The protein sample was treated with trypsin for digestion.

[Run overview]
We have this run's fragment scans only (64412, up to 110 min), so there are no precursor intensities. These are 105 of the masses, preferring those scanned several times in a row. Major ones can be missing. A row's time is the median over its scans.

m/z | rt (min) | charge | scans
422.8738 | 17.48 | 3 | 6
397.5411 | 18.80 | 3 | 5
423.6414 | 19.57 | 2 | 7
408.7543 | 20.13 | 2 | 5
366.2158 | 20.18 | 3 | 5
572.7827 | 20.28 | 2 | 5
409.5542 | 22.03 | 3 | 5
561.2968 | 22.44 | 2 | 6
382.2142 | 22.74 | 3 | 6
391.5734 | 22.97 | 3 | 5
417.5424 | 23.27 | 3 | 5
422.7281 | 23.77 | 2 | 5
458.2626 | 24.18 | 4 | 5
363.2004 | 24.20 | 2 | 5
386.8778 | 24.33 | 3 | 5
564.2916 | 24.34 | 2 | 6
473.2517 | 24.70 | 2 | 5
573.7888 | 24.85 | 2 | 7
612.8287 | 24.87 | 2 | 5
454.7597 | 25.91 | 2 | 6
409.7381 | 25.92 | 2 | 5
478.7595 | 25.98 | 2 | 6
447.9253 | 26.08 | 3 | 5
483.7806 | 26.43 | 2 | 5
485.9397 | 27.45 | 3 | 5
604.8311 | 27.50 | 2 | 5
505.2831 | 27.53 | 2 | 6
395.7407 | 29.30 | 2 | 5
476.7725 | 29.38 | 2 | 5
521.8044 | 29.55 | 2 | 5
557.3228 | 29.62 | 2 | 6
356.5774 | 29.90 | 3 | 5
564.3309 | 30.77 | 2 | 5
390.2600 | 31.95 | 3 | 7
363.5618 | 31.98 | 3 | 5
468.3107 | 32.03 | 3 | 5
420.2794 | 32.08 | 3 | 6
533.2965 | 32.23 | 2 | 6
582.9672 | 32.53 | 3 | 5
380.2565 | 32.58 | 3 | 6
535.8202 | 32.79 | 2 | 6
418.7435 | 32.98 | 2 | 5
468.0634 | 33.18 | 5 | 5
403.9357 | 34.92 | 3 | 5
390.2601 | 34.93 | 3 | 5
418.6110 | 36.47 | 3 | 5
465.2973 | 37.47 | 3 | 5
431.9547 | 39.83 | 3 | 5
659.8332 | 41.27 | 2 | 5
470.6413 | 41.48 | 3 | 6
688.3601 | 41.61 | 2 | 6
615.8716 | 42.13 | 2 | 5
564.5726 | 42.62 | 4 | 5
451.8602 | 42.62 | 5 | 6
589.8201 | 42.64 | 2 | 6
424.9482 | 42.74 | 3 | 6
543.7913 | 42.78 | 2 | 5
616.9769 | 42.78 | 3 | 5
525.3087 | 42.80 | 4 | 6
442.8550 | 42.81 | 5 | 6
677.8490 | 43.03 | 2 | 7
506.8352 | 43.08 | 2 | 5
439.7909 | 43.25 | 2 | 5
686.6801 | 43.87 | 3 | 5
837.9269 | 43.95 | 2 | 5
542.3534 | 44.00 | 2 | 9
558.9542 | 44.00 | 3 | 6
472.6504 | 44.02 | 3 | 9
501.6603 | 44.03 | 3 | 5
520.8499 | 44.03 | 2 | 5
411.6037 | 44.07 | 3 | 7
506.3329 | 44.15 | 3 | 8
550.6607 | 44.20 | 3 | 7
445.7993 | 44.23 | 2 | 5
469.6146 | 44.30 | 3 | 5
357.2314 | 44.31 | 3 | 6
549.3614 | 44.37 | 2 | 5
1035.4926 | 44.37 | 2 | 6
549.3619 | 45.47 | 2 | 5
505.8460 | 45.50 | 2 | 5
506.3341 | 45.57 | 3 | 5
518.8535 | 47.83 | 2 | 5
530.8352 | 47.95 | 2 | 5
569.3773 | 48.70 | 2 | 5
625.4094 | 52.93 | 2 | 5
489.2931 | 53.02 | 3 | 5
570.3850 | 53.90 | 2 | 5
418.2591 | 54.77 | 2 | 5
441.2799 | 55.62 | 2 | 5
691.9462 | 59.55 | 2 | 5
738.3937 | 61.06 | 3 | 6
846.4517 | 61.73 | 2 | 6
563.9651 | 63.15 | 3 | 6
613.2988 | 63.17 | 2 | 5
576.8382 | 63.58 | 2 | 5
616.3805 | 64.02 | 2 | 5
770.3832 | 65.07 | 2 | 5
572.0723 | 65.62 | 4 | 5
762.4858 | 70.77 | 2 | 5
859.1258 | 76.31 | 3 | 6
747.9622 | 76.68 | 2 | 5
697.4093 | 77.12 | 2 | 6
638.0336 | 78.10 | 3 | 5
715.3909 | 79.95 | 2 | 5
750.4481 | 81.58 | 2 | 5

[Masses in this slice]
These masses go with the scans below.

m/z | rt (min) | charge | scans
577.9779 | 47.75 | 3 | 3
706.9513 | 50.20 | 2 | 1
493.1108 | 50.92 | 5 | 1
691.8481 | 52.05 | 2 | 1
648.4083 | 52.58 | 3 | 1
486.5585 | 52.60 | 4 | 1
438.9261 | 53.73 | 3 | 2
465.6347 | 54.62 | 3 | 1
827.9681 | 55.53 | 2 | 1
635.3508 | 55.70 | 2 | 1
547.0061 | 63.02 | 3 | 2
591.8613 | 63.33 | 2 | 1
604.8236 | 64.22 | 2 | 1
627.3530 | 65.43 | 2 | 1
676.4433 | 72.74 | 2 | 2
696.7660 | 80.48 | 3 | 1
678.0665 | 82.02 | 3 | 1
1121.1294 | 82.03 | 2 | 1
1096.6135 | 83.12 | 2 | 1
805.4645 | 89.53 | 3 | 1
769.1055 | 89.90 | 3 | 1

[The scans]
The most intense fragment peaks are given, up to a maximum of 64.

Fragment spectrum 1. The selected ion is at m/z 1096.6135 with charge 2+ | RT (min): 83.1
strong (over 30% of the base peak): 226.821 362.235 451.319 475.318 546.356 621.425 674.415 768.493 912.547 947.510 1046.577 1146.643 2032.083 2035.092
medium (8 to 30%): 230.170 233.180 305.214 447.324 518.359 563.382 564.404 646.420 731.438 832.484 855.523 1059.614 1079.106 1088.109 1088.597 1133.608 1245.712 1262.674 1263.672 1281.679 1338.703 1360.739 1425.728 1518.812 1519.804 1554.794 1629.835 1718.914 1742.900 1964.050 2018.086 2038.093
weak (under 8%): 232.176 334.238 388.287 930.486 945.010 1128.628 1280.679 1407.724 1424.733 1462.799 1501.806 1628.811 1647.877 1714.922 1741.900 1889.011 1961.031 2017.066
What it could be:
1. (tmtpro)-GLAQGTDVSFGSFGLK(tmtpro): 99%
Peak labels: 451.319 [y1]; 621.425 [y3]; 947.510 [b7]; 546.356 [b3]; 475.318 [b2]; 674.415 [b4]; 1146.643 [y8]; 362.235 [b1]; 1046.577 [b8]; 912.547 [y6]; 768.493 [y4]; 1088.109 [precursor-NH3 2+]; 1059.614 [y7]; 1133.608 [b9]; 447.324 [a2]; 1245.712 [y9]; 305.214 [tag ion]; 564.404 [y2]; 1629.835 [y13-NH3]; 731.438 [b5]; 832.484 [b6]; 855.523 [y5]; 646.420 [a4]; 1425.728 [b12 isotope]; 1360.739 [y10]; 1263.672 [b10-H2O isotope]; 1262.674 [b10-H2O]; 1281.679 [b10 isotope]; 1518.812 [y12]; 518.359 [a3]; 1424.733 [b12]; 1280.679 [b10]; 1628.811 [b14]; 1741.900 [b15]; 930.486 [b7-NH3]; 1128.628 [y8-H2O]; 334.238 [a1]

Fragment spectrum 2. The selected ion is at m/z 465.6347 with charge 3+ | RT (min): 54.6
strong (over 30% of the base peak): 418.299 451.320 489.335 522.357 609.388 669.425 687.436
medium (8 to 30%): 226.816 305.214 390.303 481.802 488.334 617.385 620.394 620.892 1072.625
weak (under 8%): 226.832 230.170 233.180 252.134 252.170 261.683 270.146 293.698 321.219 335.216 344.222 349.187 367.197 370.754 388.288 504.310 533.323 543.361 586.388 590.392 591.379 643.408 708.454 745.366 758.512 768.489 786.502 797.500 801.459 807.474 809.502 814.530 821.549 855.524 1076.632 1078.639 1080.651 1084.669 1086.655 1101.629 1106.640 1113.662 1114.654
What it could be:
1. (tmtpro)-IAPTVSAK(tmtpro): 99%
Peak labels: 489.335 [b2]; 451.320 [y1]; 609.388 [y3]; 687.436 [b4]; 418.299 [b1]; 669.425 [b4-H2O]; 522.357 [y2]; 305.214 [tag ion]; 390.303 [a1]; 708.454 [y4]; 786.502 [b5]; 591.379 [y3-H2O]; 855.524 [b6-H2O]; 586.388 [b3]; 758.512 [a5]; 252.134 [internal APT-H2O]; 768.489 [b5-H2O]; 809.502 [y5]; 261.683 [y2 2+]; 270.146 [internal APT]

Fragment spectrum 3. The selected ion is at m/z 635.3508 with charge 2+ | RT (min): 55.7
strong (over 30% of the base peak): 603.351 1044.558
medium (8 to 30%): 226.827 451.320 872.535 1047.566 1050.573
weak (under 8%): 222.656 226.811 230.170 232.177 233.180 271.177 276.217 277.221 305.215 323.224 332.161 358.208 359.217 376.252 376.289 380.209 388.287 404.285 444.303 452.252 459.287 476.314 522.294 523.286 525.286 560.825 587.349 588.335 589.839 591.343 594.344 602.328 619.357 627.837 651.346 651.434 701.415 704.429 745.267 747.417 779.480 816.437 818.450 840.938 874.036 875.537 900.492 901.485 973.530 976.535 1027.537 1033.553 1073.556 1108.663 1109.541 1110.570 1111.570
What it could be:
1. (tmtpro)-M(ox)AQPFSLR: 90%
Peak labels: 603.351 [precursor-CH4SO 2+]; 818.450 [y7]; 587.349 [b3-CH4SO]; 305.215 [tag ion]; 619.357 [y5]; 602.328 [y5-NH3]; 651.346 [b3]; 459.287 [b2-CH4SO]; 358.208 [y3-NH3]; 523.286 [b2]; 452.252 [b1]; 747.417 [y6]; 522.294 [y4]; 271.177 [y2-NH3]

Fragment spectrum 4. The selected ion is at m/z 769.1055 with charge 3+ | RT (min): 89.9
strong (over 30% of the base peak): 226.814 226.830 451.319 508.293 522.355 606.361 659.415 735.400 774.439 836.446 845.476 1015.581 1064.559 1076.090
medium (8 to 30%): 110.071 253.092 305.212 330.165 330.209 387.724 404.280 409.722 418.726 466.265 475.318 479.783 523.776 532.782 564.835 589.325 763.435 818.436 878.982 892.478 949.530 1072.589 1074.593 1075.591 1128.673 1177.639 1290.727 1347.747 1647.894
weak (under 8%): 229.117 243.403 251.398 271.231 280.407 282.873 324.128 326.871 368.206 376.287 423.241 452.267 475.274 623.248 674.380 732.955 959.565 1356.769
What it could be:
1. (tmtpro)-VAMETLDLLGLADHAK(tmtpro): 99%
Peak labels: 1064.559 [b7]; 522.355 [y2]; 451.319 [y1]; 659.415 [y3]; 735.400 [b4]; 845.476 [y5]; 1015.581 [y7]; 836.446 [b5]; 774.439 [y4]; 508.293 [y7 2+]; 606.361 [b3]; 404.280 [b1]; 1177.639 [b8]; 475.318 [b2]; 330.209 [y3 2+]; 110.071 [H immonium]; 818.436 [b5-H2O]; 330.165 [internal TLD]; 387.724 [y4 2+]; 1347.747 [b10]; 1128.673 [y8]; 1290.727 [b9]; 763.435 [precursor-NH3 3+]; 892.478 [b14 2+]; 479.783 [y6 2+]; 253.092 [internal DH]; 564.835 [y8 2+]; 305.212 [tag ion]; 949.530 [b6]; 324.128 [internal ADH]; 229.117 [internal LD]; 423.241 [y5 2+]; 376.287 [a1]; 1356.769 [y10]

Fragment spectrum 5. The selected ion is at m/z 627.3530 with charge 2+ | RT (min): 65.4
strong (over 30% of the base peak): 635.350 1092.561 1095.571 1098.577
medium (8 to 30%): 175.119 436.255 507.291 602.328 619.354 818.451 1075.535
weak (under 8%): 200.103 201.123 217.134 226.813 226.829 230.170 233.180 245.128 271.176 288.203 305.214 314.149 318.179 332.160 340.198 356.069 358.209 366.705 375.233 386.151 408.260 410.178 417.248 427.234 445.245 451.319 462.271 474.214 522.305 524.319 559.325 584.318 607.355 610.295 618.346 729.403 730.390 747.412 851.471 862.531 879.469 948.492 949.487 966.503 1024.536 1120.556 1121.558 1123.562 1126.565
Against scan 3, the neutral mass is about 16.00 Da lighter. The peaks in common include scan 3's y4, y5, y6 and y7. Moved by the same mass: that scan's b1 to 436.255, b2 to 507.291, b3 to 635.350.
What it could be:
1. (tmtpro)-MAQPFSLR: 99%
Peak labels: 635.350 [b3]; 175.119 [y1]; 602.328 [y5-NH3]; 619.354 [y5]; 436.255 [b1]; 507.291 [b2]; 818.451 [y7]; 332.160 [internal PFS]; 314.149 [internal PFS-H2O]; 607.355 [a3]; 358.209 [y3-NH3]; 966.503 [b6]; 879.469 [b5]; 747.412 [y6]; 408.260 [a1]; 305.214 [tag ion]; 375.233 [y3]; 271.176 [y2-NH3]; 851.471 [a5]; 948.492 [b6-H2O]; 288.203 [y2]; 730.390 [y6-NH3]; 618.346 [precursor-H2O 2+]; 445.245 [internal PFSL]; 729.403 [y6-H2O]; 522.305 [y4]

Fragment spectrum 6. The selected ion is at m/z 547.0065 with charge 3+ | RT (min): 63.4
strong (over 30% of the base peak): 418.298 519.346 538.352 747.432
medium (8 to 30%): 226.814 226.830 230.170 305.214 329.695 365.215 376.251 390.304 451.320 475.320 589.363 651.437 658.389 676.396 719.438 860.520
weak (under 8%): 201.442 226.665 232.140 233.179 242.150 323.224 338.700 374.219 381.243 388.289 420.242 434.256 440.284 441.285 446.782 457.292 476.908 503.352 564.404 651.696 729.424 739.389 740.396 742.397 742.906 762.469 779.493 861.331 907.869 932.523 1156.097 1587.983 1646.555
What it could be:
1. (tmtpro)-AVNSALQLSK(tmtpro): 99%
Peak labels: 538.352 [y2]; 747.432 [b5]; 451.320 [y1]; 651.437 [y3]; 676.396 [b4]; 305.214 [tag ion]; 658.389 [b4-H2O]; 860.520 [b6]; 589.363 [b3]; 376.251 [b1]; 475.320 [b2]; 719.438 [a5]; 762.469 [y4-NH3]; 779.493 [y4]; 729.424 [b5-H2O]; 381.243 [y4-H2O 2+]

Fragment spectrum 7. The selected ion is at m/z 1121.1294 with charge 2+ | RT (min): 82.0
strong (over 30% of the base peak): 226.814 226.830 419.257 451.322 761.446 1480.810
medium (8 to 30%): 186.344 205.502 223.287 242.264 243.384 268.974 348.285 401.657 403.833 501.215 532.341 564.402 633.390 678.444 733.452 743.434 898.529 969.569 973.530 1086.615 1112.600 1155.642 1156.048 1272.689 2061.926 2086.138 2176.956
What it could be:
1. (tmtpro)-NITQPDLWAGYNLK(tmtpro): 99%
Peak labels: 761.446 [b4]; 419.257 [b1]; 451.322 [y1]; 1480.810 [y10]; 969.569 [y6]; 532.341 [b2]; 564.402 [y2]; 633.390 [b3]; 973.530 [b6]; 733.452 [a4]; 898.529 [y5]; 1086.615 [b7]; 1155.642 [y7]; 678.444 [y3]; 743.434 [b4-H2O]; 1112.600 [precursor-NH3 2+]; 1272.689 [b8]

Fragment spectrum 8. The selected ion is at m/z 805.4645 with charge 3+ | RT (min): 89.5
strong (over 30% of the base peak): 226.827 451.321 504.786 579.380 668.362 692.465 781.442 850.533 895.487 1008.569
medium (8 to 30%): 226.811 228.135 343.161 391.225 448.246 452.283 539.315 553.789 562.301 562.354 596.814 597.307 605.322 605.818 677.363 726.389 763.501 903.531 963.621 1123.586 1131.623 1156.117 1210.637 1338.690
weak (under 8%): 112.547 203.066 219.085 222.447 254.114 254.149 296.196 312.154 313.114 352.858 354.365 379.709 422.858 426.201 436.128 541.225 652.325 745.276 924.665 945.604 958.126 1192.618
What it could be:
1. (tmtpro)-FSELNLDSQLLSAIQK(tmtpro): 99%
Peak labels: 895.487 [b5]; 579.380 [y2]; 781.442 [b4]; 451.321 [y1]; 850.533 [y5]; 668.362 [b3]; 692.465 [y3]; 1008.569 [b6]; 963.621 [y6]; 562.354 [y2-NH3]; 763.501 [y4]; 452.283 [b1]; 1338.690 [b9]; 228.135 [internal LN]; 1210.637 [b8]; 343.161 [internal NLD]; 539.315 [b2]; 945.604 [y6-H2O]; 1192.618 [b8-H2O]; 203.066 [internal DS]

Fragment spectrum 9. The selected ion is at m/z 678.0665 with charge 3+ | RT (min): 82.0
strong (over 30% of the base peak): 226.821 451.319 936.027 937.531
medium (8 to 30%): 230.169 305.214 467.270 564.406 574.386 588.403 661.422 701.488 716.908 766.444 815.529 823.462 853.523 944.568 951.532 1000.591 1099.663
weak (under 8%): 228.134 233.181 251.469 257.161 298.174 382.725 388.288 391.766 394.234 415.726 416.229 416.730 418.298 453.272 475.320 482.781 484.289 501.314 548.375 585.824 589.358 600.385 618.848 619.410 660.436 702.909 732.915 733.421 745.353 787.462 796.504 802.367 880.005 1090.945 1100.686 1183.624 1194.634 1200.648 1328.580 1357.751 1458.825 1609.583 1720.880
What it could be:
1. (tmtpro)-LTREEVFGPVVNLVR: 99%
Peak labels: 716.908 [b10 2+]; 853.523 [y8]; 823.462 [b12 2+]; 305.214 [tag ion]; 1000.591 [y9]; 766.444 [b11 2+]; 467.270 [b5 2+]; 1099.663 [y10]; 618.848 [b8 2+]; 880.005 [b13 2+]; 796.504 [y7]; 484.289 [y4-NH3]; 787.462 [b4-NH3]; 1357.751 [y12]; 600.385 [y5]; 257.161 [y2-NH3]; 418.298 [b1]; 394.234 [b4-NH3 2+]; 501.314 [y4]

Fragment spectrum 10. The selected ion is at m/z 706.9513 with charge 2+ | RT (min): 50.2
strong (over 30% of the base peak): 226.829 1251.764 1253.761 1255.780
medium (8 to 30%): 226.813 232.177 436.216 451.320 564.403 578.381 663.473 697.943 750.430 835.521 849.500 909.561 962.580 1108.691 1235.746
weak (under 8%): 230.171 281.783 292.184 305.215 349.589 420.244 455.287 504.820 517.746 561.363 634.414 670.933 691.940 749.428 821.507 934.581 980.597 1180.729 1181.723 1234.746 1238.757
What it could be: no confident match

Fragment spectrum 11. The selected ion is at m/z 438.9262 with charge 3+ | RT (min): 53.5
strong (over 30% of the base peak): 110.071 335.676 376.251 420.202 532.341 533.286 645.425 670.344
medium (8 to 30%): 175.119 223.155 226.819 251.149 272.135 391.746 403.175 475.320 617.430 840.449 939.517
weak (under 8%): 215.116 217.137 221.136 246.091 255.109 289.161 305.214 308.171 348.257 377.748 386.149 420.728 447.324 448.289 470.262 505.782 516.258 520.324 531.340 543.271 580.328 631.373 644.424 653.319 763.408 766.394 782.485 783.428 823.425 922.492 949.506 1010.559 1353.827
What it could be:
1. (tmtpro)-AVGLHIMNR: 99%
Peak labels: 532.341 [b3]; 533.286 [y4]; 110.071 [H immonium]; 645.425 [b4]; 420.202 [y3]; 670.344 [y5]; 335.676 [y5 2+]; 376.251 [b1]; 617.430 [a4]; 840.449 [y7]; 939.517 [y8]; 475.320 [b2]; 223.155 [internal LH-CO]; 272.135 [y2-NH3]; 175.119 [y1]; 391.746 [b5 2+]; 251.149 [internal LH]; 403.175 [y3-NH3]; 348.257 [a1]; 289.161 [y2]; 516.258 [y4-NH3]; 308.171 [internal GLH]; 653.319 [y5-NH3]; 305.214 [tag ion]; 420.728 [y7 2+]; 470.262 [y8 2+]; 783.428 [y6]; 448.289 [b6 2+]; 447.324 [a2]; 823.425 [y7-NH3]; 246.091 [internal MN]; 782.485 [b5]; 922.492 [y8-NH3]

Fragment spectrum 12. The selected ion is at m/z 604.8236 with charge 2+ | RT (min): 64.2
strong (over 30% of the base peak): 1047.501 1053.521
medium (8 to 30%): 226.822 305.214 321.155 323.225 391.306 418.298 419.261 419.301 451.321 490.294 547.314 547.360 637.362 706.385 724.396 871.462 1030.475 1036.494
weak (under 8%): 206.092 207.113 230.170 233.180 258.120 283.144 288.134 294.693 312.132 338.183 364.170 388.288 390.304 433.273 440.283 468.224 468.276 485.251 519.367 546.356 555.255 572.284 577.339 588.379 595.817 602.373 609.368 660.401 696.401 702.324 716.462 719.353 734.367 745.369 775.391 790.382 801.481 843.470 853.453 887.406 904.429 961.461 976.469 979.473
What it could be:
1. (tmtpro)-NAFSFYR: 99%
Peak labels: 724.396 [b4]; 321.155 [y2-NH3]; 490.294 [b2]; 706.385 [b4-H2O]; 305.214 [tag ion]; 871.462 [b5]; 637.362 [b3]; 419.261 [b1]; 843.470 [a5]; 790.382 [y6]; 853.453 [b5-H2O]; 572.284 [y4]; 468.224 [y3-NH3]; 609.368 [a3]; 595.817 [precursor-H2O 2+]; 719.353 [y5]; 555.255 [y4-NH3]; 696.401 [a4]; 338.183 [y2]; 485.251 [y3]; 702.324 [y5-NH3]

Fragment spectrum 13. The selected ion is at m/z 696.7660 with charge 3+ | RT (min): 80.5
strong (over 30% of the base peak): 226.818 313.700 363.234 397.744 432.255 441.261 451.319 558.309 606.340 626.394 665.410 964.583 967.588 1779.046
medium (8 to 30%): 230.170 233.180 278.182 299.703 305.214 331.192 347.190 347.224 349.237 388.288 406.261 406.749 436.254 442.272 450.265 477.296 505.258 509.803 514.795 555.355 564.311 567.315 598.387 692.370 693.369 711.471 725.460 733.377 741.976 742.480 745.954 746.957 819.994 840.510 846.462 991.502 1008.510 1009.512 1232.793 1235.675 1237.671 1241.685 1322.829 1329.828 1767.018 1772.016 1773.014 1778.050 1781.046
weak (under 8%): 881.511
What it could be:
1. (tmtpro)-TAEPLK(tmtpro)ELFK(tmtpro): 90%
Peak labels: 451.319 [y1]; 606.340 [b3]; 742.480 [y7 2+ isotope]; 598.387 [y2]; 406.261 [b1]; 305.214 [tag ion]; 741.976 [y7 2+]; 840.510 [y4]; 477.296 [b2]; 711.471 [y3]; 745.954 [b8 2+]

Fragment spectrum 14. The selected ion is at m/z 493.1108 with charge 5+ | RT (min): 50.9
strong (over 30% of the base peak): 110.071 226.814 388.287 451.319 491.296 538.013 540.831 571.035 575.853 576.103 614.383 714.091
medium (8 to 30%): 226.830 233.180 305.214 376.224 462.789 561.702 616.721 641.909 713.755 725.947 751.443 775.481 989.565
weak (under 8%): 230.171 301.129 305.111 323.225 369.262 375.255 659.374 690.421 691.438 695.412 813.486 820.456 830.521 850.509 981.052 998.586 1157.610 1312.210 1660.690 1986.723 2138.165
What it could be:
1. (tmtpro)-K(tmtpro)EDVVK(tmtpro)VHYK(tmtpro): 99%
Peak labels: 538.013 [b6 3+]; 614.383 [y2]; 491.296 [b3 2+]; 571.035 [b7 3+]; 451.319 [y1]; 540.831 [b4 2+]; 110.071 [H immonium]; 305.214 [tag ion]; 376.224 [y3 2+]; 751.443 [y3]; 616.721 [b8 3+]; 641.909 [y5 2+]; 369.262 [b1 2+]; 691.438 [y6 2+]; 850.509 [y4]; 301.129 [internal HY]

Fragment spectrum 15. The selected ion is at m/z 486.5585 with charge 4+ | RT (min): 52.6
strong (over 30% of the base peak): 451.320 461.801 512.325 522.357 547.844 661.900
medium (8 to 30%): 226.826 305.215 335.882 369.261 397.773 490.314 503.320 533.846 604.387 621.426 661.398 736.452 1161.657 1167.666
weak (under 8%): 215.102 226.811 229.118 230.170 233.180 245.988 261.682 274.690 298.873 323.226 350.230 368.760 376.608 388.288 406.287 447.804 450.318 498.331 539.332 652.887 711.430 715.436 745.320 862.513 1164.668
What it could be:
1. (tmtpro)-K(tmtpro)GQTALDVAK(tmtpro): 99%
Peak labels: 661.900 [b7 2+]; 522.357 [y2]; 451.320 [y1]; 547.844 [b5 2+]; 512.325 [b4 2+]; 461.801 [b3 2+]; 503.320 [b4-H2O 2+]; 369.261 [b1 2+]; 397.773 [b2 2+]; 604.387 [b6 2+]; 736.452 [y4]; 621.426 [y3]; 305.215 [tag ion]; 539.332 [b5-NH3 2+]; 229.118 [internal LD]; 215.102 [internal DV]; 711.430 [b8 2+]; 261.682 [y2 2+]

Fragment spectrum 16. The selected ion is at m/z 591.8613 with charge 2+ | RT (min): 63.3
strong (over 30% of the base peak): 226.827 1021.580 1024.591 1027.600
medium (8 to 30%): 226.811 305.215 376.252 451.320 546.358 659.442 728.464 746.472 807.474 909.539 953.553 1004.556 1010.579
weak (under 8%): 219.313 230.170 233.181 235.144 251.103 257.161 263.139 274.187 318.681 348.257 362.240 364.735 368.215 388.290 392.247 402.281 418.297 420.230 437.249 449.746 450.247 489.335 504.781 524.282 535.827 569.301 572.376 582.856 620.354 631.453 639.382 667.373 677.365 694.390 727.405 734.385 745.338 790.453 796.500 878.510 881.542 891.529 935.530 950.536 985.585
What it could be:
1. (tmtpro)-ALGLSYVR: 99%
Peak labels: 746.472 [b5]; 728.464 [b5-H2O]; 376.252 [b1]; 659.442 [b4]; 807.474 [y7]; 546.358 [b3]; 305.215 [tag ion]; 909.539 [b6]; 694.390 [y6]; 257.161 [y2-NH3]; 891.529 [b6-H2O]; 881.542 [a6]; 582.856 [precursor-H2O 2+]; 489.335 [b2]; 348.257 [a1]; 790.453 [y7-NH3]; 437.249 [y3]; 274.187 [y2]; 524.282 [y4]; 420.230 [y3-NH3]; 677.365 [y6-NH3]

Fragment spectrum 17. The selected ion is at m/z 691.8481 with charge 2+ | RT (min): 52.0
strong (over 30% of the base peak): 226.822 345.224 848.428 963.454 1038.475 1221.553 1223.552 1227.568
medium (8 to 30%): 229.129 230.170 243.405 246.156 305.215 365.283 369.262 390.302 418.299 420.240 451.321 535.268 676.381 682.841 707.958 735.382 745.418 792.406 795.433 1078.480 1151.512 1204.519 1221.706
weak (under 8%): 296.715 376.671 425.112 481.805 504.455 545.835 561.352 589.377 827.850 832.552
What it could be:
1. (tmtpro)-DDLSGMDVAR: 99%
Peak labels: 848.428 [y8]; 345.224 [y3]; 1038.475 [b7]; 963.454 [y9]; 535.268 [b2]; 792.406 [b5]; 305.215 [tag ion]; 420.240 [b1]; 682.841 [precursor-H2O 2+]; 735.382 [b4]; 229.129 [y2-NH3]; 246.156 [y2]

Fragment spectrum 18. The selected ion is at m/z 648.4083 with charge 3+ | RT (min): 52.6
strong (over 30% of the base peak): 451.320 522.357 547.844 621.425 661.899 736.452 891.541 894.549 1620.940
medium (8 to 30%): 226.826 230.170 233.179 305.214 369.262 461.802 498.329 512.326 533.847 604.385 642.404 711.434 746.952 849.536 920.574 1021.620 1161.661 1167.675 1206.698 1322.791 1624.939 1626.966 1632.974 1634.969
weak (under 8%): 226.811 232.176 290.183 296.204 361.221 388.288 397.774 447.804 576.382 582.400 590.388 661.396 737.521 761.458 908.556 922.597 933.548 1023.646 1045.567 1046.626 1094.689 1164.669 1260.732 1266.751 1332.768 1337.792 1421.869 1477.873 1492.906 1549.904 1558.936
Same neutral mass as scan 15, in a different charge state and at about the same time. Shared peaks include that scan's b5 2+, b6 2+, b7 2+, b8 2+, y1, y2, y3 and y4.
What it could be:
1. (tmtpro)-K(tmtpro)GQTALDVAK(tmtpro): 99%
Peak labels: 661.899 [b7 2+]; 547.844 [b5 2+]; 522.357 [y2]; 621.425 [y3]; 736.452 [y4]; 451.320 [y1]; 604.385 [b6 2+]; 512.326 [b4 2+]; 711.434 [b8 2+]; 461.802 [b3 2+]; 849.536 [y5]; 1322.791 [b7]; 920.574 [y6]; 1206.698 [y9]; 305.214 [tag ion]; 746.952 [b9 2+]; 369.262 [b1 2+]; 1021.620 [y7]; 642.404 [precursor-H2O 3+]; 1094.689 [b5]; 1421.869 [b8]; 397.774 [b2 2+]; 737.521 [b1]; 1492.906 [b9]; 922.597 [b3]; 1023.646 [b4]

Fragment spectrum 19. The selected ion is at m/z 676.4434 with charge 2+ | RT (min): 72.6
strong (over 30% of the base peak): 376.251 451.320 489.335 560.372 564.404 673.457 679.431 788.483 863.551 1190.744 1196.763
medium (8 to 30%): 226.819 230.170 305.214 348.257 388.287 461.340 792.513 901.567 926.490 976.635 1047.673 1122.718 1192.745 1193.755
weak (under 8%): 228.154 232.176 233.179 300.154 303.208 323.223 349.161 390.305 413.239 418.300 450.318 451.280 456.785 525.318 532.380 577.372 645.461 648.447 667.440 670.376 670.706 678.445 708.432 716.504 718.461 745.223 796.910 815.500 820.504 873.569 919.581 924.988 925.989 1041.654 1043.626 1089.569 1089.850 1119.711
What it could be:
1. (tmtpro)-AIALDIK(tmtpro): 90%
Peak labels: 788.483 [b5]; 376.251 [b1]; 564.404 [y2]; 451.320 [y1]; 560.372 [b3]; 489.335 [b2]; 863.551 [y5]; 679.431 [y3]; 673.457 [b4]; 305.214 [tag ion]; 901.567 [b6]; 976.635 [y6]; 792.513 [y4]; 348.257 [a1]; 461.340 [a2]; 667.440 [precursor-H2O 2+]; 873.569 [a6]; 645.461 [a4]; 413.239 [internal IALD]; 532.380 [a3]; 300.154 [internal ALD]

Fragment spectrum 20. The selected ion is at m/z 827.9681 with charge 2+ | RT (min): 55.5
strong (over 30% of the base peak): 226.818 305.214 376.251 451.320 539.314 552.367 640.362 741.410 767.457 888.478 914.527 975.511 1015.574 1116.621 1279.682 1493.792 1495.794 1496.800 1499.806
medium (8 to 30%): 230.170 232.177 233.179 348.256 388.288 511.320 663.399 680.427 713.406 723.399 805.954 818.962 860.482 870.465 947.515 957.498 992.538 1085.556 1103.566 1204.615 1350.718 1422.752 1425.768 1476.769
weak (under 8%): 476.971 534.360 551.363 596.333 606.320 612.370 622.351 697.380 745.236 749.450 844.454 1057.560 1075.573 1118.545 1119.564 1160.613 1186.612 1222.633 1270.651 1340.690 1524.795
What it could be:
1. (tmtpro)-AYTTFSQTK(tmtpro): 99%
Peak labels: 376.251 [b1]; 767.457 [y4]; 539.314 [b2]; 451.320 [y1]; 552.367 [y2]; 640.362 [b3]; 741.410 [b4]; 1279.682 [y8]; 914.527 [y5]; 1015.574 [y6]; 305.214 [tag ion]; 888.478 [b5]; 975.511 [b6]; 1116.621 [y7]; 1204.615 [b8]; 680.427 [y3]; 348.256 [a1]; 1103.566 [b7]; 860.482 [a5]; 870.465 [b5-H2O]; 818.962 [precursor-H2O 2+]; 1085.556 [b7-H2O]; 723.399 [b4-H2O]; 511.320 [a2]; 957.498 [b6-H2O]; 663.399 [y3-NH3]; 947.515 [a6]; 1075.573 [a7]; 622.351 [b3-H2O]; 612.370 [a3]; 749.450 [y4-H2O]; 1186.612 [b8-H2O]; 534.360 [y2-H2O]

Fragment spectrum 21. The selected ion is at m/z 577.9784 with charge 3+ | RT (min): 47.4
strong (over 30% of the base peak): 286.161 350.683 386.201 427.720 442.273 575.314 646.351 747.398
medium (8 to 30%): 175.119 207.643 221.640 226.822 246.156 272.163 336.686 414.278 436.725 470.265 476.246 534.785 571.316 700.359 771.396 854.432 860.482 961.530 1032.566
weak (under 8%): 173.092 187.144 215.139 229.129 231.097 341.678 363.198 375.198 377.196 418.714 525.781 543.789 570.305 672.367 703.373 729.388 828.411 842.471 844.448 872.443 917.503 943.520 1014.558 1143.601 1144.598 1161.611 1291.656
What it could be:
1. (tmtpro)-HEEATLTAVTEAR: 99%
Peak labels: 350.683 [b3 2+]; 427.720 [b5-H2O 2+]; 747.398 [y7]; 386.201 [b4 2+]; 442.273 [b1]; 646.351 [y6]; 286.161 [b2 2+]; 575.314 [y5]; 436.725 [b5 2+]; 860.482 [y8]; 476.246 [y4]; 246.156 [y2]; 571.316 [b2]; 221.640 [b1 2+]; 700.359 [b3]; 534.785 [b7-H2O 2+]; 771.396 [b4]; 961.530 [y9]; 414.278 [a1]; 854.432 [b5-H2O]; 175.119 [y1]; 1032.566 [y10]; 872.443 [b5]; 187.144 [internal TL-CO]; 173.092 [internal AT]; 229.129 [y2-NH3]; 377.196 [b4-H2O 2+]; 231.097 [internal TE]; 375.198 [y3]; 341.678 [b3-H2O 2+]; 729.388 [y7-H2O]; 215.139 [internal TL]; 842.471 [y8-H2O]; 672.367 [a3]; 943.520 [y9-H2O]; 1161.611 [y11]; 570.305 [b8-H2O 2+]; 844.448 [a5]; 543.789 [b7 2+]; 1014.558 [y10-H2O]; 1144.598 [y11-H2O isotope]; 1143.601 [y11-H2O]

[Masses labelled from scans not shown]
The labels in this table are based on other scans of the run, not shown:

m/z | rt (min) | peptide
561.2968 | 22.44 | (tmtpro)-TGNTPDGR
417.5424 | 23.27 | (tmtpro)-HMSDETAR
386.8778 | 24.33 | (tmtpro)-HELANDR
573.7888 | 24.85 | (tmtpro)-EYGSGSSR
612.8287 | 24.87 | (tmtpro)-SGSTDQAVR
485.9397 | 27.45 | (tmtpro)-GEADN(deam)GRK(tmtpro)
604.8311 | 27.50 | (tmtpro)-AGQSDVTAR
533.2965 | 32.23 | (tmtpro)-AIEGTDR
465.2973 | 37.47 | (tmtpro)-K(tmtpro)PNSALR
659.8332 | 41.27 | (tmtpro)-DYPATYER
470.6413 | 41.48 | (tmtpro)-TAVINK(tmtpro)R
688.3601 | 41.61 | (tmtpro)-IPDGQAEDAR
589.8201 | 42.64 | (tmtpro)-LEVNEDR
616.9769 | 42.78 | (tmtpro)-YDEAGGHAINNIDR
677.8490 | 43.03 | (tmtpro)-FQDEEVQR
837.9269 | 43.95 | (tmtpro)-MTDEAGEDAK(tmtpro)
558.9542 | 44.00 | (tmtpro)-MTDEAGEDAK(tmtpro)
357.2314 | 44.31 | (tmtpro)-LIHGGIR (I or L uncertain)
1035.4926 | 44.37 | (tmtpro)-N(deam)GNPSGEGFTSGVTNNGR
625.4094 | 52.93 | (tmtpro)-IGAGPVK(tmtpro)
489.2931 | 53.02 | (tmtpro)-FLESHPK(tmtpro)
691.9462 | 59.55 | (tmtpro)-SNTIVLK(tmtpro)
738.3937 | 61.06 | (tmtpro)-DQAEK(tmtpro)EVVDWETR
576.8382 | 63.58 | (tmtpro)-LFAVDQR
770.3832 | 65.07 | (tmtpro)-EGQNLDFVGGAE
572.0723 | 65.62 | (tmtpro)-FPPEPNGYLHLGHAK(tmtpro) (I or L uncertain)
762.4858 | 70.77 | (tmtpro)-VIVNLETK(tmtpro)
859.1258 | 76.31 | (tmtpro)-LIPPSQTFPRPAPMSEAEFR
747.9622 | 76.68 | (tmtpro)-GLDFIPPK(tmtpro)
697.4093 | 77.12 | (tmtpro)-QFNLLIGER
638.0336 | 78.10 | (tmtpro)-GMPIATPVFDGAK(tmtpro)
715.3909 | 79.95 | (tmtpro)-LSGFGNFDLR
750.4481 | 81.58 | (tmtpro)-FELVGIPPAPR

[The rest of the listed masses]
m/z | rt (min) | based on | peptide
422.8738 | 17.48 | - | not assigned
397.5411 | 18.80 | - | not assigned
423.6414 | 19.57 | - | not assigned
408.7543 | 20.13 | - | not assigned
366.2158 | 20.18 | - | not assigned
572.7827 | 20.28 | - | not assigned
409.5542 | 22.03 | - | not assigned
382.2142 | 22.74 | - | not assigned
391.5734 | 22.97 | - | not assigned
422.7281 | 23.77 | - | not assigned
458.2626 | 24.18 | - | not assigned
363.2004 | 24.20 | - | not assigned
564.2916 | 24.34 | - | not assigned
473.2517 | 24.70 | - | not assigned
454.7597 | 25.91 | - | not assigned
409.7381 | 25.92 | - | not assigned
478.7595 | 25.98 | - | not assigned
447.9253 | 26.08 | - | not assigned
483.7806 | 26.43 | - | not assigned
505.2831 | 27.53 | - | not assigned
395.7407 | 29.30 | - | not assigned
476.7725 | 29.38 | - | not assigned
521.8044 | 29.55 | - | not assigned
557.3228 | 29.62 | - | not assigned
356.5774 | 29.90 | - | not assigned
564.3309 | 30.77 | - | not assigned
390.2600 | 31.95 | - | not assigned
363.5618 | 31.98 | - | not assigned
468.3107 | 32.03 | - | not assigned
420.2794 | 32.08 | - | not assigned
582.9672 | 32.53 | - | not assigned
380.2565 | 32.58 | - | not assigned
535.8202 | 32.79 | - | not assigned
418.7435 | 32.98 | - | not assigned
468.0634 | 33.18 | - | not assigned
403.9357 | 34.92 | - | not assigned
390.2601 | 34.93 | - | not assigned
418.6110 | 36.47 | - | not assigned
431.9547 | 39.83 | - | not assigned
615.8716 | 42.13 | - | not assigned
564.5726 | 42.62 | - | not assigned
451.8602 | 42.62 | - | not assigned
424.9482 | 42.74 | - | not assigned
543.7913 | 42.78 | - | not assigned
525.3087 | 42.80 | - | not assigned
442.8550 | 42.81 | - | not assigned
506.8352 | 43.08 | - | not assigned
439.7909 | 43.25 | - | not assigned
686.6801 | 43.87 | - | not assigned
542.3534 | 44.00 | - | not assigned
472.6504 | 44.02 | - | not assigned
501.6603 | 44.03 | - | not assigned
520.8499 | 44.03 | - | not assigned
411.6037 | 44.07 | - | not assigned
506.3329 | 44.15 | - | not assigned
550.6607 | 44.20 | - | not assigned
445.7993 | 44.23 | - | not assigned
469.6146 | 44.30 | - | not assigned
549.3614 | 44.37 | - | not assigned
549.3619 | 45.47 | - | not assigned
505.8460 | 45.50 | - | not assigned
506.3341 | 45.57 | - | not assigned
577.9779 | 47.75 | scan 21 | (tmtpro)-HEEATLTAVTEAR
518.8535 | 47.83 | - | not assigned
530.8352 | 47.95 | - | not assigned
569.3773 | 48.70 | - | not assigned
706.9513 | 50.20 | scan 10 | not assigned
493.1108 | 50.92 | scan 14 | (tmtpro)-K(tmtpro)EDVVK(tmtpro)VHYK(tmtpro)
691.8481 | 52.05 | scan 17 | (tmtpro)-DDLSGMDVAR
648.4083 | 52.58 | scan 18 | (tmtpro)-K(tmtpro)GQTALDVAK(tmtpro)
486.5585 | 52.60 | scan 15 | (tmtpro)-K(tmtpro)GQTALDVAK(tmtpro)
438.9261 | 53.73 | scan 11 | (tmtpro)-AVGLHIMNR
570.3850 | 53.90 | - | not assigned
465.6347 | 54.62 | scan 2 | (tmtpro)-IAPTVSAK(tmtpro)
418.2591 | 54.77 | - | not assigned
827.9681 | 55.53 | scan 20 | (tmtpro)-AYTTFSQTK(tmtpro)
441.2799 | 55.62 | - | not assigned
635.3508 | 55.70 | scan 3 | (tmtpro)-M(ox)AQPFSLR
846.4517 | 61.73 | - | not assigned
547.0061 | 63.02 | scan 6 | (tmtpro)-AVNSALQLSK(tmtpro)
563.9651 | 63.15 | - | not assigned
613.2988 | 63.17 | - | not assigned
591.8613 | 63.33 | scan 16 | (tmtpro)-ALGLSYVR
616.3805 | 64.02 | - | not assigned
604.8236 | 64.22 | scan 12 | (tmtpro)-NAFSFYR
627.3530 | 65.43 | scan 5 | (tmtpro)-MAQPFSLR
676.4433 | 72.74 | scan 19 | (tmtpro)-AIALDIK(tmtpro)
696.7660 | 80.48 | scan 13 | (tmtpro)-TAEPLK(tmtpro)ELFK(tmtpro)
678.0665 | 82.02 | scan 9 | (tmtpro)-LTREEVFGPVVNLVR
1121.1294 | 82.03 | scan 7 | (tmtpro)-NITQPDLWAGYNLK(tmtpro)
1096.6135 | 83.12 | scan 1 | (tmtpro)-GLAQGTDVSFGSFGLK(tmtpro)
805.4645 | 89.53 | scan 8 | (tmtpro)-FSELNLDSQLLSAIQK(tmtpro)
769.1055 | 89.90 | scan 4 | (tmtpro)-VAMETLDLLGLADHAK(tmtpro)